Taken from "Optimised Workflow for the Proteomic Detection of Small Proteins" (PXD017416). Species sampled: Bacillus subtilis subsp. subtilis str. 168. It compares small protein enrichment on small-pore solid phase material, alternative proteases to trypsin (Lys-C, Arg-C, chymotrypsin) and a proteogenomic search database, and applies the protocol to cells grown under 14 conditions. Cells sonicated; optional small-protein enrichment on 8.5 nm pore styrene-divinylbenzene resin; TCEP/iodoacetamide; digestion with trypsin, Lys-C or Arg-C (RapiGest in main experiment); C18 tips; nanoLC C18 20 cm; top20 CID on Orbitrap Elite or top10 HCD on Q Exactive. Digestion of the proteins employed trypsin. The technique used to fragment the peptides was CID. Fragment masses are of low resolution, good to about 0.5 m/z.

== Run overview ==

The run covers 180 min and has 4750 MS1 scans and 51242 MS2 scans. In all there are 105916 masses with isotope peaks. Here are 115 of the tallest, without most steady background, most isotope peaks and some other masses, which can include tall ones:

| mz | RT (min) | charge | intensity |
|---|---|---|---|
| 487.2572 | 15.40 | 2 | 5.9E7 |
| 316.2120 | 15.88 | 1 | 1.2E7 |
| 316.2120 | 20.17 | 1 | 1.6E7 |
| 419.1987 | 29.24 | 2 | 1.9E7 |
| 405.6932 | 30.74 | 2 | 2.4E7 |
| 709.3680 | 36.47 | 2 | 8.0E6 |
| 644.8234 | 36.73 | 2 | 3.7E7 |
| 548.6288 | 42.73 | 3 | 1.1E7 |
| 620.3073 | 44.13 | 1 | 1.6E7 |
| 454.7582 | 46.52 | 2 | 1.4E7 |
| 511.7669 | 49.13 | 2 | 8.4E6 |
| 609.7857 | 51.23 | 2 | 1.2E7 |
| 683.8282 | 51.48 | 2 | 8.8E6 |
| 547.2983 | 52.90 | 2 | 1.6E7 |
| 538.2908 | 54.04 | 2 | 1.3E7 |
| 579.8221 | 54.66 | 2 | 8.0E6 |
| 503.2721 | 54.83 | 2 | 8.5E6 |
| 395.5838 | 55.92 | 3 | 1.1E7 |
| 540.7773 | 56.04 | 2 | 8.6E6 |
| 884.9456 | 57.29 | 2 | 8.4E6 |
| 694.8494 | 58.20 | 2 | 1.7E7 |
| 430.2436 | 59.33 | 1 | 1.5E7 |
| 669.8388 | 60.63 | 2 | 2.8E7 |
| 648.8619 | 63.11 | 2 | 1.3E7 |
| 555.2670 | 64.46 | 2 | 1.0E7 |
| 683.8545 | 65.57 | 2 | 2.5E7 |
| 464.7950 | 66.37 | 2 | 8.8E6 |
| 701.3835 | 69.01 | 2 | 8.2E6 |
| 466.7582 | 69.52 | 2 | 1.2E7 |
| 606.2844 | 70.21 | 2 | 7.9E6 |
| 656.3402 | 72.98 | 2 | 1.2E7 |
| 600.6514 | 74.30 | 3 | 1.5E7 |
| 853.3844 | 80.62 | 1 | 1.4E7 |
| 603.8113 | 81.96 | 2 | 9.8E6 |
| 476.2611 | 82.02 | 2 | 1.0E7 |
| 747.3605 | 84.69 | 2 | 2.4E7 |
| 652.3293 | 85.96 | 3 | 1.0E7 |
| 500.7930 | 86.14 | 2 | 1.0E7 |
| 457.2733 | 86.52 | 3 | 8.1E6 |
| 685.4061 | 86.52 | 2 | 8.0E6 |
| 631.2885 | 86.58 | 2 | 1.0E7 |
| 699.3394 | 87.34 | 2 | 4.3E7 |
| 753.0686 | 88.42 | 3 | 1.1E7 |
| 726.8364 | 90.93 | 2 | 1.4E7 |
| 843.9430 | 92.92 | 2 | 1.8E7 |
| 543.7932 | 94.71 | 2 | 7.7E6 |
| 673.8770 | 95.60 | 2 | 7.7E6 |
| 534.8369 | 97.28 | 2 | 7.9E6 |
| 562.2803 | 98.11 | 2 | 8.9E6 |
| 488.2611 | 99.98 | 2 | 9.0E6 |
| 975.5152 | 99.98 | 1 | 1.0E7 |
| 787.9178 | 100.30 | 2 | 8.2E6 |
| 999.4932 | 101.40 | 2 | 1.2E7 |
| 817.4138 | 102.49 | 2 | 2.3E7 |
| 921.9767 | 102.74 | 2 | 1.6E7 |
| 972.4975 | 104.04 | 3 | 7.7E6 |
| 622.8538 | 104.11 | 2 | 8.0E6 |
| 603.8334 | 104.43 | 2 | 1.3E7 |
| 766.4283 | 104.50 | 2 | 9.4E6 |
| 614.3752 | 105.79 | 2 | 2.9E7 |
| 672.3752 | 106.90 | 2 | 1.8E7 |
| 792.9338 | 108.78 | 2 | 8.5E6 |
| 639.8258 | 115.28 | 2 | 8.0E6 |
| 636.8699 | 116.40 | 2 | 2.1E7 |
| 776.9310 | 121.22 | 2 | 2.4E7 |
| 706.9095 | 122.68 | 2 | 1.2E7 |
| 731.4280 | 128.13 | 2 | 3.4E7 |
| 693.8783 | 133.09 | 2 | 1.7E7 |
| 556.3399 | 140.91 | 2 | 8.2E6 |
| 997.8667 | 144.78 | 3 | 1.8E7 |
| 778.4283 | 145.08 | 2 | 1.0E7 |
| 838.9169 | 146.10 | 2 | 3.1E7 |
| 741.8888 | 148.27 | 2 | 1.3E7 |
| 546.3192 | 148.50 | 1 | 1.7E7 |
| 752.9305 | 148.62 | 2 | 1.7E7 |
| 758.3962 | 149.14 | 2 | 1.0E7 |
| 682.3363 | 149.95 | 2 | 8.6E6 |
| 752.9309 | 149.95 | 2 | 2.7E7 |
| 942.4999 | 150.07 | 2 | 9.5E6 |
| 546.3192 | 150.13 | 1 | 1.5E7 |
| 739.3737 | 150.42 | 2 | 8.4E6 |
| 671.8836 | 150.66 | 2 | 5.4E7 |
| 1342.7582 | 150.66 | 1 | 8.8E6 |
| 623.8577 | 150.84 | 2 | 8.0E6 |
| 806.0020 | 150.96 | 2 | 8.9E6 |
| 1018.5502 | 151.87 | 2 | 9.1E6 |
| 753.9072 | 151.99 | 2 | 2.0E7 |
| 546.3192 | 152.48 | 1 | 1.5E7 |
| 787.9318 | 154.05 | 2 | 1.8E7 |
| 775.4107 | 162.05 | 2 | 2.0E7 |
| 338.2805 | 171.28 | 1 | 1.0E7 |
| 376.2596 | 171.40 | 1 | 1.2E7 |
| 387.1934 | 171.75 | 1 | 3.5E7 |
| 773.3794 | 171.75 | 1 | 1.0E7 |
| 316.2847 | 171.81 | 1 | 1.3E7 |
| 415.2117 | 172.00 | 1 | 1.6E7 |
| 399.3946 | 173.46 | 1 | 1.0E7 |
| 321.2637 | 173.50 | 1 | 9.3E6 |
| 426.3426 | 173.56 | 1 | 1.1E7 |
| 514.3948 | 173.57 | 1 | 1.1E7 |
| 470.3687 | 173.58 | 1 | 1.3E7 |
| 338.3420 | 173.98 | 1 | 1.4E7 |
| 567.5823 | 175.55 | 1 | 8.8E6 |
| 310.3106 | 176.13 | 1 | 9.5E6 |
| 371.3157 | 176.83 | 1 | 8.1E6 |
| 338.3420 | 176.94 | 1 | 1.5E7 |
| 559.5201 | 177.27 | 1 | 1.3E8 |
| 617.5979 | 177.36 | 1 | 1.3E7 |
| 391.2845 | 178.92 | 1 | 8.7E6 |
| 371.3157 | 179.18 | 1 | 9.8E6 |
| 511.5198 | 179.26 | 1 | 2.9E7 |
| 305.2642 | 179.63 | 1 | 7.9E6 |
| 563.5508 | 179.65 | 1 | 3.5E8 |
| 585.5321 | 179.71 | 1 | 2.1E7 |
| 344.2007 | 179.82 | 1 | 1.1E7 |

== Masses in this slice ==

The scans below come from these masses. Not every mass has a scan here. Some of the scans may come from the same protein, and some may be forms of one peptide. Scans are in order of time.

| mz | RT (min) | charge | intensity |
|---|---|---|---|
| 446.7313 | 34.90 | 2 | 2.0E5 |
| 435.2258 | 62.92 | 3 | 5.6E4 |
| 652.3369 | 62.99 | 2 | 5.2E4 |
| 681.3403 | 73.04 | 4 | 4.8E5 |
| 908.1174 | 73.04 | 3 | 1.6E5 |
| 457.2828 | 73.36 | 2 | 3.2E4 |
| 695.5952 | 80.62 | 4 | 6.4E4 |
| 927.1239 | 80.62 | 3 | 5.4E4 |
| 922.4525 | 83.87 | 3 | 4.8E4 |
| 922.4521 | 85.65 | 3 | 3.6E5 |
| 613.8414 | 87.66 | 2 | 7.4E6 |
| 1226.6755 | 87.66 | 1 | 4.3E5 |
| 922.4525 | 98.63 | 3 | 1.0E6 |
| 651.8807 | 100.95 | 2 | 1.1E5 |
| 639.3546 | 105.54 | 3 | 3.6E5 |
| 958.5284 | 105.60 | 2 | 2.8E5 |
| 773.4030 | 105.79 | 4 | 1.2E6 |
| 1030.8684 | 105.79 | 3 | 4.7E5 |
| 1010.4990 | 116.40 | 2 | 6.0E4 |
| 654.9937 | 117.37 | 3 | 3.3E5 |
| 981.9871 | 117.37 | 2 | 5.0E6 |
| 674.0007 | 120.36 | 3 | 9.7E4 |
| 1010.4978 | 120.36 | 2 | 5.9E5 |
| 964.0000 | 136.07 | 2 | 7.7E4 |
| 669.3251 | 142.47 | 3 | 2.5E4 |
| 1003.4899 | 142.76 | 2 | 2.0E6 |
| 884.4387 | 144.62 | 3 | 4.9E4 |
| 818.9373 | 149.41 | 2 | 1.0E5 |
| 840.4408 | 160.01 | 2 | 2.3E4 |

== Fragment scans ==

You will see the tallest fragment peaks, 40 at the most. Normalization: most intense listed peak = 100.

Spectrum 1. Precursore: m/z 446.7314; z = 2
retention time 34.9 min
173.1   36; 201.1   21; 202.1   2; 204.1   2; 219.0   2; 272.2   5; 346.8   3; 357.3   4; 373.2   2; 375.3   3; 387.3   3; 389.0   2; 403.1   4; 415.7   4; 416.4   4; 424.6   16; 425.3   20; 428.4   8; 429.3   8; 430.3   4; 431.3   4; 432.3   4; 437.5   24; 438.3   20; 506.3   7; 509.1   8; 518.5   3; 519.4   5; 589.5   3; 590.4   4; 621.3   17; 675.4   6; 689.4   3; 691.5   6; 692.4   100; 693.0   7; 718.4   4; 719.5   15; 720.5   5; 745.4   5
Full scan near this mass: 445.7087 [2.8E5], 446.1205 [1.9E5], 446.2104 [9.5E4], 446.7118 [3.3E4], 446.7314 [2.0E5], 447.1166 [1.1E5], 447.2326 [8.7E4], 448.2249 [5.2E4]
Assignments:
173.1 → a2
201.1 → b2
204.1 → y2
272.2 → b3
346.8 → y6²⁺
357.3 → y3-H2O
375.3 → y3
387.3 → b4
437.5 → prec-H2O²⁺
506.3 → y4
621.3 → y5
675.4 → y6-NH3
689.4 → b6
692.4 → y6
718.4 → a7
Call: SLADMK(carb)GK
Chance of being right: 0.90

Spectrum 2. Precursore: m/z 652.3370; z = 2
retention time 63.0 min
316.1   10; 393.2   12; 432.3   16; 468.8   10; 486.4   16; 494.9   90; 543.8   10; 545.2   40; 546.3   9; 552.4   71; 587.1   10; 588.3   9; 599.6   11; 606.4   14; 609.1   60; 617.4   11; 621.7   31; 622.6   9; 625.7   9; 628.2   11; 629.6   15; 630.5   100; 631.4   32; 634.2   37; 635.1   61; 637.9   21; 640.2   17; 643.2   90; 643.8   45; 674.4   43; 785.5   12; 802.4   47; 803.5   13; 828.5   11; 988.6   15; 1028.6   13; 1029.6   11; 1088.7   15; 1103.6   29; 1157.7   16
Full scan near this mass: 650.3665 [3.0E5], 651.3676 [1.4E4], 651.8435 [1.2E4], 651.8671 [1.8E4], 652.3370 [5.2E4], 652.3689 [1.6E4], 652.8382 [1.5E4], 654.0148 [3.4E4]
Assignments:
316.1 → b3
432.3 → y3
494.9 → y7²⁺
545.2 → y4
546.3 → y4+i
552.4 → y8²⁺
609.1 → y9²⁺
630.5 → b5
631.4 → b5+i
643.2 → prec-H2O²⁺
674.4 → y5
785.5 → y6-NH3
802.4 → y6
803.5 → y6+i
988.6 → y7
1028.6 → b8
1103.6 → y8
1157.7 → b9
Call: SLDWQELREK
Chance of being right: 0.99

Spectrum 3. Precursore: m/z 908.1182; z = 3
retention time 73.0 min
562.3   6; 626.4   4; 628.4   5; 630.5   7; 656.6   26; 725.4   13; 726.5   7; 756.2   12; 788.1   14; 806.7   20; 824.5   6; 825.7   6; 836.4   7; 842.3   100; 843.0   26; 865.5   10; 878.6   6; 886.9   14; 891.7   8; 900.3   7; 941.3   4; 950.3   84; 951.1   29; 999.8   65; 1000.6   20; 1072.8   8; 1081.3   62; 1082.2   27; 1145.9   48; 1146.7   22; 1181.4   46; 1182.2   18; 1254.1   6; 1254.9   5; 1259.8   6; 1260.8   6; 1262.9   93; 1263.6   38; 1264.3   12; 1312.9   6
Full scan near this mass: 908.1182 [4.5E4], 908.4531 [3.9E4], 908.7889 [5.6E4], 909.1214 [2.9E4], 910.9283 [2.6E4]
Assignments:
562.3 → b5
628.4 → y6
630.5 → y11²⁺
725.4 → b6
726.5 → b6+i
756.2 → y13²⁺ or y7
788.1 → y21³⁺
806.7 → y14²⁺
824.5 → b7
842.3 → y15²⁺ or y22³⁺
950.3 → y17²⁺
999.8 → y18²⁺
1081.3 → y19²⁺
1145.9 → y20²⁺
1181.4 → y21²⁺
1259.8 → y11
1262.9 → y22²⁺
Call: VVYAEYVSEATNHPNYEKPIEAAK
Chance of being right: 0.90

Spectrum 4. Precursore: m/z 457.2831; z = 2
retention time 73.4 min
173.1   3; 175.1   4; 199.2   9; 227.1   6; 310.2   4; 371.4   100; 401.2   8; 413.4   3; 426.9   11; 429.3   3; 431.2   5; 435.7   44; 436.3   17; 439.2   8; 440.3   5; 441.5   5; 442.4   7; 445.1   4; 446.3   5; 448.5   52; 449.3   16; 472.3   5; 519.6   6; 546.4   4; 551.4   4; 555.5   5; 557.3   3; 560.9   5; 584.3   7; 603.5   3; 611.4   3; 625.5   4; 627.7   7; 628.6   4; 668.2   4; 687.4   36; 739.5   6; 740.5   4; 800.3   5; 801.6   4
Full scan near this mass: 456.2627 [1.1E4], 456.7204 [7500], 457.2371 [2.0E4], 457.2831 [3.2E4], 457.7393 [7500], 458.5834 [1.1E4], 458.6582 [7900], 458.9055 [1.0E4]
Assignments:
173.1 → b1
175.1 → y1
371.4 → y6²⁺
442.4 → b3
448.5 → prec-H2O²⁺
472.3 → y4
555.5 → b4
611.4 → y5-NH3
739.5 → b6
Call: (carb)-ELRLLAR
Chance of being right: 0.60

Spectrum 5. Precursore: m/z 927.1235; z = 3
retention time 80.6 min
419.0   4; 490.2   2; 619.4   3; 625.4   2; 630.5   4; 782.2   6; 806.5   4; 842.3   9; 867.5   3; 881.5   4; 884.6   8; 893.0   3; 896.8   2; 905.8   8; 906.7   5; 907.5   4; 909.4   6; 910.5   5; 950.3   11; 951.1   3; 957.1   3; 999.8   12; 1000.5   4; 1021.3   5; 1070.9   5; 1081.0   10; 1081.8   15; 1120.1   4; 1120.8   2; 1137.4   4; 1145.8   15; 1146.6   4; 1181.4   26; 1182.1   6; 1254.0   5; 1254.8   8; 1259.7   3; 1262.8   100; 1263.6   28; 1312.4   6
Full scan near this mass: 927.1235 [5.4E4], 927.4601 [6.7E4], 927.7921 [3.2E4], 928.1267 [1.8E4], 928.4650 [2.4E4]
Relative to scan 3, this peptide measures about 57.02 Da heavier. Recurring here: scan 3's y11, y11²⁺, y14²⁺, y17²⁺, y18²⁺, y19²⁺, y20²⁺ and y22²⁺. Moved by the same mass: that scan's b5 to 619.4, b7 to 881.5.
Assignments:
419.0 → b3
490.2 → b4
619.4 → b5
630.5 → y11²⁺
806.5 → y14²⁺
842.3 → y15²⁺ or y22³⁺
867.5 → y8-H2O
881.5 → b7
950.3 → y17²⁺
999.8 → y18²⁺
1081.0 → y19²⁺
1145.8 → y20²⁺
1181.4 → y21²⁺ or b20²⁺
1259.7 → y11
1262.8 → y22²⁺
1312.4 → y23²⁺
Call: (cam)-VVYAEYVSEATNHPNYEKPIEAAK
Chance of being right: 0.85

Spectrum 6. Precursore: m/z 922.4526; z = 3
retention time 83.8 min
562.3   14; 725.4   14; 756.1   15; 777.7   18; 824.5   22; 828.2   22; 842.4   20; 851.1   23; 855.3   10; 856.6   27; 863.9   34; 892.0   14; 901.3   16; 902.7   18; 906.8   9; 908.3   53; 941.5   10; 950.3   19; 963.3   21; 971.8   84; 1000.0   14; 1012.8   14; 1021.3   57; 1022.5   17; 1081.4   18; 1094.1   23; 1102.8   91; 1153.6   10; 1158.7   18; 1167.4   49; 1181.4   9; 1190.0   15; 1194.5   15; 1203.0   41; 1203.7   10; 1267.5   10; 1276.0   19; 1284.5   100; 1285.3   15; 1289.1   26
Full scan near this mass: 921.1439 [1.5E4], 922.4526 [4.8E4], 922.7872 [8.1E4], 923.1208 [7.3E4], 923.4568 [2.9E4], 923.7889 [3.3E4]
Assignments: nothing assigned
Call: unknown

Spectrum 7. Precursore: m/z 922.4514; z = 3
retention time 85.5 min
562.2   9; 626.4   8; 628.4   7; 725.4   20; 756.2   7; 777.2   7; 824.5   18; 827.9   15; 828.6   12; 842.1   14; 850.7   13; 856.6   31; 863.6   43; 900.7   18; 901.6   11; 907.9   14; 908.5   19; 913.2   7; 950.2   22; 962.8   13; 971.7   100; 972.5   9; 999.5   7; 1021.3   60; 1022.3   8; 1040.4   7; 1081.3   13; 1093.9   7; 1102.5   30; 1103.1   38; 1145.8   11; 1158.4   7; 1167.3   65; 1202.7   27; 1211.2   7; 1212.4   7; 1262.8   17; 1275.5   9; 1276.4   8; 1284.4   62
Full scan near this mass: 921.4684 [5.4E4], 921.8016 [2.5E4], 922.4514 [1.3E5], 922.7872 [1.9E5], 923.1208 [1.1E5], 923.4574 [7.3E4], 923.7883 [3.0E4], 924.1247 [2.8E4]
Assignments: nothing assigned
Call: no peptide assigned

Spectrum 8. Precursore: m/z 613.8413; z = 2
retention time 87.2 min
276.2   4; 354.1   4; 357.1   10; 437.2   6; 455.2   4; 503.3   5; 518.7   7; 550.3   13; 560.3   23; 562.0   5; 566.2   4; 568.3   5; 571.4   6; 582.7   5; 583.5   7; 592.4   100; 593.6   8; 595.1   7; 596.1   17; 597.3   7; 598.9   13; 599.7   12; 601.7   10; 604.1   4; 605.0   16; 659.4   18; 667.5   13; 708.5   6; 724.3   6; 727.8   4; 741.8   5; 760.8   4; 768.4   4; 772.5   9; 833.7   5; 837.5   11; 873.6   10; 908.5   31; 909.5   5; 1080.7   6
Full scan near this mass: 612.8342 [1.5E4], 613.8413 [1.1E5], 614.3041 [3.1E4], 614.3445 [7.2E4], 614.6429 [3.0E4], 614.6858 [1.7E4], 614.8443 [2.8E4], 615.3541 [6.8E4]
Assignments:
354.1 → b4
455.2 → b5
503.3 → y4
550.3 → b6-H2O
560.3 → y5
568.3 → b6
605.0 → prec-H2O²⁺
659.4 → y6
667.5 → b7
724.3 → b8
772.5 → y7
873.6 → y8
1080.7 → b11
Call: (carb)-GGPVTLVGQEVK
Chance of being right: 0.85

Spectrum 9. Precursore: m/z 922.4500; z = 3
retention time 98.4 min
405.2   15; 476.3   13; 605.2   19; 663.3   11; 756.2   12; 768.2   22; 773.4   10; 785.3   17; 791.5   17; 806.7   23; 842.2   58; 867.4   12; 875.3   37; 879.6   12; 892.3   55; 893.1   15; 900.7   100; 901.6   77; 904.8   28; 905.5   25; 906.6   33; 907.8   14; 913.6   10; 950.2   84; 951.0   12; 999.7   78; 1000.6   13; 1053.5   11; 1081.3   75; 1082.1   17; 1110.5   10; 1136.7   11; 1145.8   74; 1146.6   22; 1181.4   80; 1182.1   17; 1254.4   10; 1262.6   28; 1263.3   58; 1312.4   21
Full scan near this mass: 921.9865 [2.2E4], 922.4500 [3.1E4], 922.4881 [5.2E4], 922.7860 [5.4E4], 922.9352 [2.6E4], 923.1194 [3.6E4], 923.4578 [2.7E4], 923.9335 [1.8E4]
Assignments:
405.2 → b3
476.3 → b4
605.2 → b5
756.2 → y13²⁺ or y7
768.2 → b6
806.7 → y14²⁺
842.2 → y15²⁺ or y22³⁺
867.4 → b7
875.3 → y23³⁺
906.6 → y16²⁺
950.2 → y17²⁺
999.7 → y18²⁺
1081.3 → y19²⁺
1136.7 → y20-H2O²⁺ or b10-H2O
1145.8 → y20²⁺
1181.4 → y21²⁺
1262.6 → y22²⁺
1312.4 → y23²⁺
Call: (carb)-VVYAEYVSEATNHPNYEKPIEAAK
Chance of being right: 0.40

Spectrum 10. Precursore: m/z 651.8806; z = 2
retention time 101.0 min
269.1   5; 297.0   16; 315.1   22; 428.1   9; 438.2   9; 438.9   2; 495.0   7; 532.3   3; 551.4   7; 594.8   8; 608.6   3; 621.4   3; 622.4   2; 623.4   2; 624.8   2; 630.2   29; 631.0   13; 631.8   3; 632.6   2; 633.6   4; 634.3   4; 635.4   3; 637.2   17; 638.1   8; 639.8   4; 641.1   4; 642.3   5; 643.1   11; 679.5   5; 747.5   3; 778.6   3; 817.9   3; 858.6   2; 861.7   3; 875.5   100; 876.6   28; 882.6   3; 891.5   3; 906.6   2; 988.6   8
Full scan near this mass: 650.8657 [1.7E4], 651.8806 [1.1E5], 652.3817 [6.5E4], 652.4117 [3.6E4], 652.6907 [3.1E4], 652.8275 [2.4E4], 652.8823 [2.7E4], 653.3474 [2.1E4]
Assignments:
297.0 → b3-H2O
315.1 → b3
428.1 → b4
438.2 → y7²⁺
495.0 → y8²⁺
532.3 → y4
551.4 → y9²⁺
643.1 → prec-H2O²⁺
679.5 → y5
778.6 → y6
858.6 → y7-NH3
875.5 → y7
876.6 → y7+i
882.6 → b8-NH3
988.6 → y8
Call: (carb)-ASLLPVFQTRK
Chance of being right: 0.85

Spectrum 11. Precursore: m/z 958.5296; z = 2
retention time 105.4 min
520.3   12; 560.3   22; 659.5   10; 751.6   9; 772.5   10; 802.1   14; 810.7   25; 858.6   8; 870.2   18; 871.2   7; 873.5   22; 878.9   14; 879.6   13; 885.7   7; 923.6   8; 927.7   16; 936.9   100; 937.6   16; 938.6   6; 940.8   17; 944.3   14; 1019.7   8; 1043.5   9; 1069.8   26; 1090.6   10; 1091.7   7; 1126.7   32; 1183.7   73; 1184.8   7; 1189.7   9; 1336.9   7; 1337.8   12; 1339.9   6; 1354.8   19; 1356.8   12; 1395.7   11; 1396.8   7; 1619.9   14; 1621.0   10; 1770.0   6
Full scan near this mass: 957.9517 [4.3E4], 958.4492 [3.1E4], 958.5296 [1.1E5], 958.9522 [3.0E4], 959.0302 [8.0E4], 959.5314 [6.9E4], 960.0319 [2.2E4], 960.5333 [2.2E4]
Relative to scan 8, the neutral mass is about 689.38 Da heavier. Recurring here: scan 8's y5, y6 and y8. Shifted by that mass: that scan's b4 to 1043.5 (b10 here), b7 to 1356.8 (b13 here), b11 to 1770.0 (b17 here).
Assignments:
560.3 → y5
659.5 → y6
751.6 → y14²⁺
772.5 → y7 or b7-H2O
802.1 → y15²⁺
858.6 → y16²⁺
873.5 → y8
885.7 → b17²⁺
1043.5 → b10
1069.8 → y10
1126.7 → y11
1183.7 → y12
1184.8 → y12+i
1336.9 → y13-H2O
1337.8 → y13-NH3
1339.9 → b13-NH3
1354.8 → y13
1356.8 → b13
1395.7 → b14-H2O
1770.0 → b17
Call: AEITFK(carb)GGPVTLVGQEVK
Chance of being right: 0.90

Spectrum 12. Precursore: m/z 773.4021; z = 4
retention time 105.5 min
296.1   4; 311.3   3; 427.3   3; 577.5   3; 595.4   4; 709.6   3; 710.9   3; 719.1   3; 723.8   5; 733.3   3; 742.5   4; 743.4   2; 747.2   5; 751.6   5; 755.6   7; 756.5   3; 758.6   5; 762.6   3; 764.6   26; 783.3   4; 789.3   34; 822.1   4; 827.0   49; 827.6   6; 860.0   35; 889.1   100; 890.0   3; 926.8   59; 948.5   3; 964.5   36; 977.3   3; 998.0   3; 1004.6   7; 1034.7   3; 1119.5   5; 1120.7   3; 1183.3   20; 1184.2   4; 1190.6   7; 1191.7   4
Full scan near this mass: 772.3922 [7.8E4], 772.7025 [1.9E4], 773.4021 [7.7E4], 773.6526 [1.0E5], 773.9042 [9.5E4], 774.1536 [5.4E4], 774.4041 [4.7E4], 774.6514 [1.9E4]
Assignments:
427.3 → b4
595.4 → b6-H2O
710.9 → y12²⁺
789.3 → y21³⁺
827.0 → y22³⁺ or b16-H2O²⁺
860.0 → y23³⁺
889.1 → y24³⁺ or y15-H2O²⁺
926.8 → y16²⁺ or y25³⁺
964.5 → y8
1034.7 → y18²⁺
1183.3 → y21²⁺
Call: VTIISVIPSIDTGVC(cam)DAQTRRFNEEAAK
Chance of being right: 0.90

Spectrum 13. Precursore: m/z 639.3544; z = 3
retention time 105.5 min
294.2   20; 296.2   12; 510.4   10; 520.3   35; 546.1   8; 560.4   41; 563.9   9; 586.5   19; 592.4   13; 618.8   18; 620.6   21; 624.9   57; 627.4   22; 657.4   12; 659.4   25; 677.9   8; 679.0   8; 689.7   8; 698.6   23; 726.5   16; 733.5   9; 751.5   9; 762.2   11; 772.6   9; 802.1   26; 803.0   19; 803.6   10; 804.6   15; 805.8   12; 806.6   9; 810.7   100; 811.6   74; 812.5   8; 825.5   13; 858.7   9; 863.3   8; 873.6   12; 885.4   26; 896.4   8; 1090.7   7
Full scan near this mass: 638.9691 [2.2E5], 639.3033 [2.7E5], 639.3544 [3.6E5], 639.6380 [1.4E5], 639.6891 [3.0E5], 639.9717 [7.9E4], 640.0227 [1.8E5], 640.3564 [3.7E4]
The same neutral mass as scan 11, in a different charge state and at about the same time. The peaks in common include scan 11's b17²⁺, y5, y6, y8, y14²⁺, y15²⁺ and y16²⁺.
Assignments:
296.2 → b3-H2O
560.4 → y5
563.9 → y11²⁺ or b11-H2O²⁺
592.4 → y12²⁺
620.6 → b12-H2O²⁺
659.4 → y6
677.9 → y13²⁺
679.0 → b13²⁺
698.6 → b14-H2O²⁺
733.5 → b6
751.5 → y14²⁺
772.6 → y7
802.1 → y15²⁺
858.7 → y16²⁺
873.6 → y8
885.4 → b17²⁺
Call: AEITFK(carb)GGPVTLVGQEVK
Chance of being right: 0.85

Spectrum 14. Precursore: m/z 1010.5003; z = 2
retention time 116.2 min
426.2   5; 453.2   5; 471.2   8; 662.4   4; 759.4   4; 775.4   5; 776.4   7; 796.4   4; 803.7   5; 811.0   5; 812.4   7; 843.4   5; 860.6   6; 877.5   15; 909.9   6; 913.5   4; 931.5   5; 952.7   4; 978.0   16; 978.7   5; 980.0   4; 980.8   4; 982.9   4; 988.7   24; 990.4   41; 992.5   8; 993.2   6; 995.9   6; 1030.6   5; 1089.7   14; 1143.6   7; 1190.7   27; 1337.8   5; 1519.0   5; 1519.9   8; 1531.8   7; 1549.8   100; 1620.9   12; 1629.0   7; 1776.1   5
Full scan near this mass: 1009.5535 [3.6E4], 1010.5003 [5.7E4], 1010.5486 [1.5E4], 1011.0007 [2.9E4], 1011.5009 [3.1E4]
Assignments:
453.2 → b5-H2O
471.2 → b5
662.4 → y5
759.4 → y6-NH3
775.4 → y13²⁺
776.4 → y6
811.0 → y14²⁺
812.4 → b8-H2O
860.6 → y7-NH3
877.5 → y7
913.5 → b9-H2O
931.5 → b9
990.4 → y8
1030.6 → b10
1089.7 → y9
1143.6 → b11
1190.7 → y10
1337.8 → y11
1531.8 → y13-H2O
1549.8 → y13
1620.9 → y14
Call: VGDQAPDFTVLTNSLE(cam)EK
Chance of being right: 0.35
Alternatives: VGDQAPDFTVLTNSLEE(cam)K, probability 0.35
Same sequence; the site is what is uncertain.

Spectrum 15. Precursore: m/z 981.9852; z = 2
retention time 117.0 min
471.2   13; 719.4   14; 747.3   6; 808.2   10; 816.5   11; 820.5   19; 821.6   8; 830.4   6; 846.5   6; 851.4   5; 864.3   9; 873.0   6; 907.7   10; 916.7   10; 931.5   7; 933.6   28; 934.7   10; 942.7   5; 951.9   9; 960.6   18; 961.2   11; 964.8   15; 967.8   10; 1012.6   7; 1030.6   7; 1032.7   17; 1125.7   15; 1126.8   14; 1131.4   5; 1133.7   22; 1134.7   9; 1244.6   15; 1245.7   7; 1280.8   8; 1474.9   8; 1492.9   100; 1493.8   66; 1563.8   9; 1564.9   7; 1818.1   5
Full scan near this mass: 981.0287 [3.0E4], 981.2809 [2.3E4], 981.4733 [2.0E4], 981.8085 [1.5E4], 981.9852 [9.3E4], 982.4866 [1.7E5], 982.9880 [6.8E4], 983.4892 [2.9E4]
Assignments:
471.2 → b5
719.4 → y6
747.3 → y13²⁺
820.5 → y7
821.6 → y7+i
830.4 → b8
846.5 → y15²⁺
931.5 → b9
933.6 → y8
934.7 → y8+i
1012.6 → b10-H2O
1030.6 → b10
1032.7 → y9
1125.7 → b11-H2O
1133.7 → y10
1134.7 → y10+i
1244.6 → b12
1245.7 → b12+i
1280.8 → y11
1474.9 → y13-H2O
1492.9 → y13
1493.8 → y13+i
1563.8 → y14
1564.9 → y14+i
Call: VGDQAPDFTVLTNSLEEK
Chance of being right: 0.99

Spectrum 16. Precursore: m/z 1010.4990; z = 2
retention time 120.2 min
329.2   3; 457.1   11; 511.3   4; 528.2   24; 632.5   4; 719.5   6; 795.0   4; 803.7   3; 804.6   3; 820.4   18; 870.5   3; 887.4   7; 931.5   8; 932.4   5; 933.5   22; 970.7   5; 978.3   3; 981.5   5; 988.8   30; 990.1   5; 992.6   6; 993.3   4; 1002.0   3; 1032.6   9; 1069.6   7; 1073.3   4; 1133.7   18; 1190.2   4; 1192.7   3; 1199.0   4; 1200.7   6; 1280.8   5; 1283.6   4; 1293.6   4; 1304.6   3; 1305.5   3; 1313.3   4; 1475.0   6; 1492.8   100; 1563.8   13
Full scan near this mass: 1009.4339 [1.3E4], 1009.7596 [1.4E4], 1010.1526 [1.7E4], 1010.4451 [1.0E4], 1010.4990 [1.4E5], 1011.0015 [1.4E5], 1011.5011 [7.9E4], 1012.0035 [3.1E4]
Against scan 15, this peptide measures about 57.03 Da heavier. The peaks in common include scan 15's y6, y7, y8, y9, y10, y11, y13 and y14. Shifted by that mass: scan 15's b5 to 528.2, b8 to 887.4.
Assignments:
329.2 → b3
457.1 → b4
511.3 → b5-NH3
528.2 → b5
719.5 → y6
820.4 → y7
870.5 → b8-NH3
887.4 → b8
933.5 → y8
1032.6 → y9
1069.6 → b10-H2O
1133.7 → y10
1200.7 → b11
1280.8 → y11
1283.6 → b12-H2O
1492.8 → y13
1563.8 → y14
Call: (cam)-VGDQAPDFTVLTNSLEEK
Chance of being right: 0.65

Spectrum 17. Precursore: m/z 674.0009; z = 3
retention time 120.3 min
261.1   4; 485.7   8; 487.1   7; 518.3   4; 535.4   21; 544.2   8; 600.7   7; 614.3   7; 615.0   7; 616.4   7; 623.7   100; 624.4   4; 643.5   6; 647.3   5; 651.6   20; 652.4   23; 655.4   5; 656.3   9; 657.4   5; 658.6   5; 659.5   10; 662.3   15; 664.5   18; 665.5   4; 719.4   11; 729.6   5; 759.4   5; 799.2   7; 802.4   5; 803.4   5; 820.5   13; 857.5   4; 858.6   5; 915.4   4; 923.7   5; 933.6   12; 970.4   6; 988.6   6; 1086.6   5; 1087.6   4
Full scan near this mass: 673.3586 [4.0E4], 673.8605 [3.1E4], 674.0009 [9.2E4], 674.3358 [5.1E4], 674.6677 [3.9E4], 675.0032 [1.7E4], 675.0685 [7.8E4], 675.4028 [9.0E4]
Assignments:
485.7 → b9-H2O²⁺
518.3 → y4
535.4 → b10-H2O²⁺
544.2 → b10²⁺
651.6 → b12²⁺
719.4 → y6
802.4 → y7-H2O
803.4 → y7-NH3
820.5 → y7
915.4 → y8-H2O
933.6 → y8
970.4 → b9-H2O
988.6 → b9
Call: (cam)-VGDQAPDFTVLTNSLEEK
Chance of being right: 0.30

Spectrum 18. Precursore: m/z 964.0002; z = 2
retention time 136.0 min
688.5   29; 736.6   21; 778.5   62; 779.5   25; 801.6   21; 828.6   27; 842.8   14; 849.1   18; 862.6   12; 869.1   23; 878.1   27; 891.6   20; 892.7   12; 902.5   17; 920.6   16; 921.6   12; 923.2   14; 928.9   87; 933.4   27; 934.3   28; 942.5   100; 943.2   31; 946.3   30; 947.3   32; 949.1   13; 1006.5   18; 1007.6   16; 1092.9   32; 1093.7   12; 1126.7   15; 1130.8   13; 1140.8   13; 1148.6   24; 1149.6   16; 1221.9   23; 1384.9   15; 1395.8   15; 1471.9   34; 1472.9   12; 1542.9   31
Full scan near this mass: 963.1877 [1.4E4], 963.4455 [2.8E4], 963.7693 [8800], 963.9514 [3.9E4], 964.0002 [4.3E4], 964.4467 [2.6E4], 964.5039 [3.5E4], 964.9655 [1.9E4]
Assignments:
688.5 → y6
736.6 → y12²⁺
801.6 → y7
828.6 → y14²⁺
878.1 → y15²⁺
1092.9 → y9
1093.7 → y9+i
1126.7 → b9
1221.9 → y10
1384.9 → y11
1395.8 → b11
1471.9 → y12
1472.9 → y12+i
1542.9 → y13
Call: (carb)-EVLASYEQYLRSLGQK
Chance of being right: 0.85

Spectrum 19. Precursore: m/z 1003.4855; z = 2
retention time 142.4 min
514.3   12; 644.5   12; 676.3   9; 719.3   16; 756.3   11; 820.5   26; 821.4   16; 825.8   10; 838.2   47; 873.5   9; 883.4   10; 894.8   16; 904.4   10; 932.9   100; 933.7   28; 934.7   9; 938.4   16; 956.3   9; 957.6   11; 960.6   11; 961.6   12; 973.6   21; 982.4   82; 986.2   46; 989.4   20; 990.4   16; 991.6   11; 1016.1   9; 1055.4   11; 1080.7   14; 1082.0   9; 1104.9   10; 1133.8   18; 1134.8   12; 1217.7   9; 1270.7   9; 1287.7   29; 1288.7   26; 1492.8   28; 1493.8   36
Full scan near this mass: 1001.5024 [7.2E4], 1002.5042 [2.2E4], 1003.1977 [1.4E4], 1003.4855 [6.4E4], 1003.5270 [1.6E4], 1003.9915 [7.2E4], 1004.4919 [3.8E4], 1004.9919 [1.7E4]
Assignments:
514.3 → b5
719.3 → y6
820.5 → y7
821.4 → y7+i
873.5 → b8
932.9 → y17²⁺
957.6 → b9-NH3
1133.8 → y10
1134.8 → y10+i
1270.7 → b12-NH3
1287.7 → b12
1288.7 → b12+i
1492.8 → y13
Call: (carb)-VGDQAPDFTVLTNSLEEK
Chance of being right: 0.35

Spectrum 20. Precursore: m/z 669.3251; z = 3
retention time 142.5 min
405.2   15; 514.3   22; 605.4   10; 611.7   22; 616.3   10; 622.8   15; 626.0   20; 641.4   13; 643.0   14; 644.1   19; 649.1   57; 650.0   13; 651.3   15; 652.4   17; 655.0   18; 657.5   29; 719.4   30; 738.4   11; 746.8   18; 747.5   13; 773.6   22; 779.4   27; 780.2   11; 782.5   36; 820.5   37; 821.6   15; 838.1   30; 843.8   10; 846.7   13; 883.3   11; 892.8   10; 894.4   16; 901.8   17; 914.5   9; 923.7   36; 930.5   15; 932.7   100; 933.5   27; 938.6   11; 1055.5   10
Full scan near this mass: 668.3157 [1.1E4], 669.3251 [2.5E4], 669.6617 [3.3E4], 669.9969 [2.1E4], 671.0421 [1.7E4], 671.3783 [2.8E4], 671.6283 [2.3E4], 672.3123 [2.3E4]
Relative to scan 15, this peptide measures about 43.00 Da heavier. The peaks in common include that scan's y6, y7, y8, y13²⁺ and y15²⁺. Shifted by that mass: scan 15's b5 to 514.3.
Assignments:
405.2 → y3
514.3 → b5
605.4 → y5
719.4 → y6
746.8 → y13²⁺
773.6 → y14-H2O²⁺
782.5 → y14²⁺
820.5 → y7
821.6 → y7+i
846.7 → y15²⁺
923.7 → y17-H2O²⁺
930.5 → b17²⁺
932.7 → y17²⁺
933.5 → y8
1055.5 → b10-H2O
Call: (carb)-VGDQAPDFTVLTNSLEEK
Chance of being right: 0.65

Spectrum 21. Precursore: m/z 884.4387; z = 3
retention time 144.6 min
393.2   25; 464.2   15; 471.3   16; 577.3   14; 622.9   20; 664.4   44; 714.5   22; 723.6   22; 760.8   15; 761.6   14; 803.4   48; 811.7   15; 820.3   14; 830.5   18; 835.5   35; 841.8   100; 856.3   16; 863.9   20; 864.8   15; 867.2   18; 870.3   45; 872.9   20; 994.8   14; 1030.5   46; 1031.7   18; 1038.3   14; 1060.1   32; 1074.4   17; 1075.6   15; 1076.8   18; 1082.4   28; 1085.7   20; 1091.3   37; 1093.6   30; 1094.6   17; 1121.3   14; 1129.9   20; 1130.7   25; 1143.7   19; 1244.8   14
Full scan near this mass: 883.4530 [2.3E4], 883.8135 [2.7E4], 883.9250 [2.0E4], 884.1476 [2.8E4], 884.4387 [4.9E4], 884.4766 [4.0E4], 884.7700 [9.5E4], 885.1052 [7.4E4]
Assignments:
393.2 → y3
464.2 → y4
471.3 → b5
577.3 → y5
622.9 → b12²⁺
664.4 → y6
714.5 → b14-H2O²⁺
723.6 → b14²⁺
811.7 → y14²⁺
830.5 → b8
835.5 → y7
994.8 → b18²⁺
1030.5 → b10
1031.7 → b10+i
1038.3 → b19²⁺
1085.7 → b20-H2O²⁺
1091.3 → y19²⁺
1093.6 → y9
1121.3 → b21-H2O²⁺
1143.7 → b11
Call: VGDQAPDFTVLTNSLEEK(carb)SLADMK
Chance of being right: 0.40

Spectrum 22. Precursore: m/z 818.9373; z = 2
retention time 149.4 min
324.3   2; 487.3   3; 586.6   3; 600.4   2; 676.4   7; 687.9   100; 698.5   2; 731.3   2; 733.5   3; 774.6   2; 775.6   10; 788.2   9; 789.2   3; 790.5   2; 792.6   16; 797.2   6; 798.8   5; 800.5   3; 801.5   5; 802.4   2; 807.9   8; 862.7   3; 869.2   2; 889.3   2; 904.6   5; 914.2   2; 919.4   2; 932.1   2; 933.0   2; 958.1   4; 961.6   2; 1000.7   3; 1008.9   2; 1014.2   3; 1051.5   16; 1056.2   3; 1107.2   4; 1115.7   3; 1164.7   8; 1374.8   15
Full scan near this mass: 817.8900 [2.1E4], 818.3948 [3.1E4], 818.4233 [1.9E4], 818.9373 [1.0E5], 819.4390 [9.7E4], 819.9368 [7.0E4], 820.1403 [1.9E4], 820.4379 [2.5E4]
Assignments:
586.6 → b5
676.4 → y5
687.9 → y11²⁺
733.5 → b6
775.6 → y6
862.7 → b7
904.6 → y7
961.6 → b8
1051.5 → y8
1164.7 → y9
1374.8 → y11
Call: YVPLLFEVWDDIK
Chance of being right: 0.99

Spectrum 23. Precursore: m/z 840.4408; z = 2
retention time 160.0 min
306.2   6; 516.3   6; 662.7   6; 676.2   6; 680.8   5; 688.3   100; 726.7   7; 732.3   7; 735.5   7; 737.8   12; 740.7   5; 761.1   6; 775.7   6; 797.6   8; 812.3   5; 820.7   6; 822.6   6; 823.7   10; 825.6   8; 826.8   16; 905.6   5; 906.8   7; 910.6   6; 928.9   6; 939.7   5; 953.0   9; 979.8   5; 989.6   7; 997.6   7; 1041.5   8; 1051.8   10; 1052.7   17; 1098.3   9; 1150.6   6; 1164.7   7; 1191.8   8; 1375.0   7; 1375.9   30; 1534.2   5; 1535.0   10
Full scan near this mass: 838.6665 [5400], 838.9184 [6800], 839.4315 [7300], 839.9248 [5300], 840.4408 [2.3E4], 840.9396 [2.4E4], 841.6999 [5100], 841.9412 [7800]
Against scan 22, the neutral mass is about 43.01 Da heavier. Recurring here: scan 22's y6, y8, y9, y11 and y11²⁺. Moved by the same mass: scan 22's b7 to 905.6.
Assignments:
306.2 → b2
688.3 → y11²⁺
737.8 → y12²⁺
775.7 → y6
905.6 → b7
1051.8 → y8
1164.7 → y9
1375.0 → y11
1534.2 → b12
Call: (carb)-YVPLLFEVWDDIK
Chance of being right: 0.85

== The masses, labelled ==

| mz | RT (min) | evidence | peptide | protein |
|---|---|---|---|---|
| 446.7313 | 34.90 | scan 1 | SLADMK(carb)GK | tpx |
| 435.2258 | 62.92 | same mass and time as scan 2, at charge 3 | SLDWQELREK | ypoC |
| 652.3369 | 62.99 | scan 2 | SLDWQELREK | ypoC |
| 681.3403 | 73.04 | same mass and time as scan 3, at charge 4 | VVYAEYVSEATNHPNYEKPIEAAK | tpx |
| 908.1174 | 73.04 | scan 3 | VVYAEYVSEATNHPNYEKPIEAAK | tpx |
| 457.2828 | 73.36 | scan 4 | (carb)-ELRLLAR (uncertain) | tpx, if the peptide is right |
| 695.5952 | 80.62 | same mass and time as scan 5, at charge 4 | (cam)-VVYAEYVSEATNHPNYEKPIEAAK | tpx |
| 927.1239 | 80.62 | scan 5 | (cam)-VVYAEYVSEATNHPNYEKPIEAAK | tpx |
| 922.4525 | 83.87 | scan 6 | not assigned | - |
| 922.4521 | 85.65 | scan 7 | not assigned | - |
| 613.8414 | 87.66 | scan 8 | (carb)-GGPVTLVGQEVK | tpx |
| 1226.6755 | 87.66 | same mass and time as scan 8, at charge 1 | (carb)-GGPVTLVGQEVK | tpx |
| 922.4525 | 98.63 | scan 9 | (carb)-VVYAEYVSEATNHPNYEKPIEAAK (only a guess) | tpx, if the peptide is right |
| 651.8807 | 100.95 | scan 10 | (carb)-ASLLPVFQTRK | ypoC |
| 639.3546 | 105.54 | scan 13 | AEITFK(carb)GGPVTLVGQEVK | tpx |
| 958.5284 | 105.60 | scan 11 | AEITFK(carb)GGPVTLVGQEVK | tpx |
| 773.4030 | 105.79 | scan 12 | VTIISVIPSIDTGVC(cam)DAQTRRFNEEAAK | tpx |
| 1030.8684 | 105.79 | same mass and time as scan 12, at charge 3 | VTIISVIPSIDTGVC(cam)DAQTRRFNEEAAK | tpx |
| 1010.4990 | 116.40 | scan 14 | VGDQAPDFTVLTNSLE(cam)EK (only a guess) | tpx, if the peptide is right |
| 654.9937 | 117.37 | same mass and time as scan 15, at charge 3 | VGDQAPDFTVLTNSLEEK | tpx |
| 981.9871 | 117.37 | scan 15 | VGDQAPDFTVLTNSLEEK | tpx |
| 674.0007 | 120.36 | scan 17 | (cam)-VGDQAPDFTVLTNSLEEK (only a guess) | tpx, if the peptide is right |
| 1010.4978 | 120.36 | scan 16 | (cam)-VGDQAPDFTVLTNSLEEK (uncertain) | tpx, if the peptide is right |
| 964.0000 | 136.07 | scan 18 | (carb)-EVLASYEQYLRSLGQK | ypoC |
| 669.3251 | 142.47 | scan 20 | (carb)-VGDQAPDFTVLTNSLEEK (uncertain) | tpx, if the peptide is right |
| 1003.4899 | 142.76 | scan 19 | (carb)-VGDQAPDFTVLTNSLEEK (only a guess) | tpx, if the peptide is right |
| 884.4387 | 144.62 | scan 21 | VGDQAPDFTVLTNSLEEK(carb)SLADMK (only a guess) | tpx, if the peptide is right |
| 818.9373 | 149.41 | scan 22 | YVPLLFEVWDDIK | ypoC |
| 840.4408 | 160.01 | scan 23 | (carb)-YVPLLFEVWDDIK | ypoC |

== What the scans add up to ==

- Scans 1, 3, 5, 8, 11, 12, 13 and 15: 6 peptides of Thiol peroxidase (tpx, P80864). These scans cover residues 2-73 and 140-163 of its 167 residues. Scans 4, 9, 14, 16, 17, 19, 20 and 21 may belong here too.
- Scans 2, 10, 18, 22 and 23: 4 peptides of Uncharacterized protein YpoC (ypoC, P39789). These scans cover residues 6-21, 55-78 and 107-116 of its 164 residues.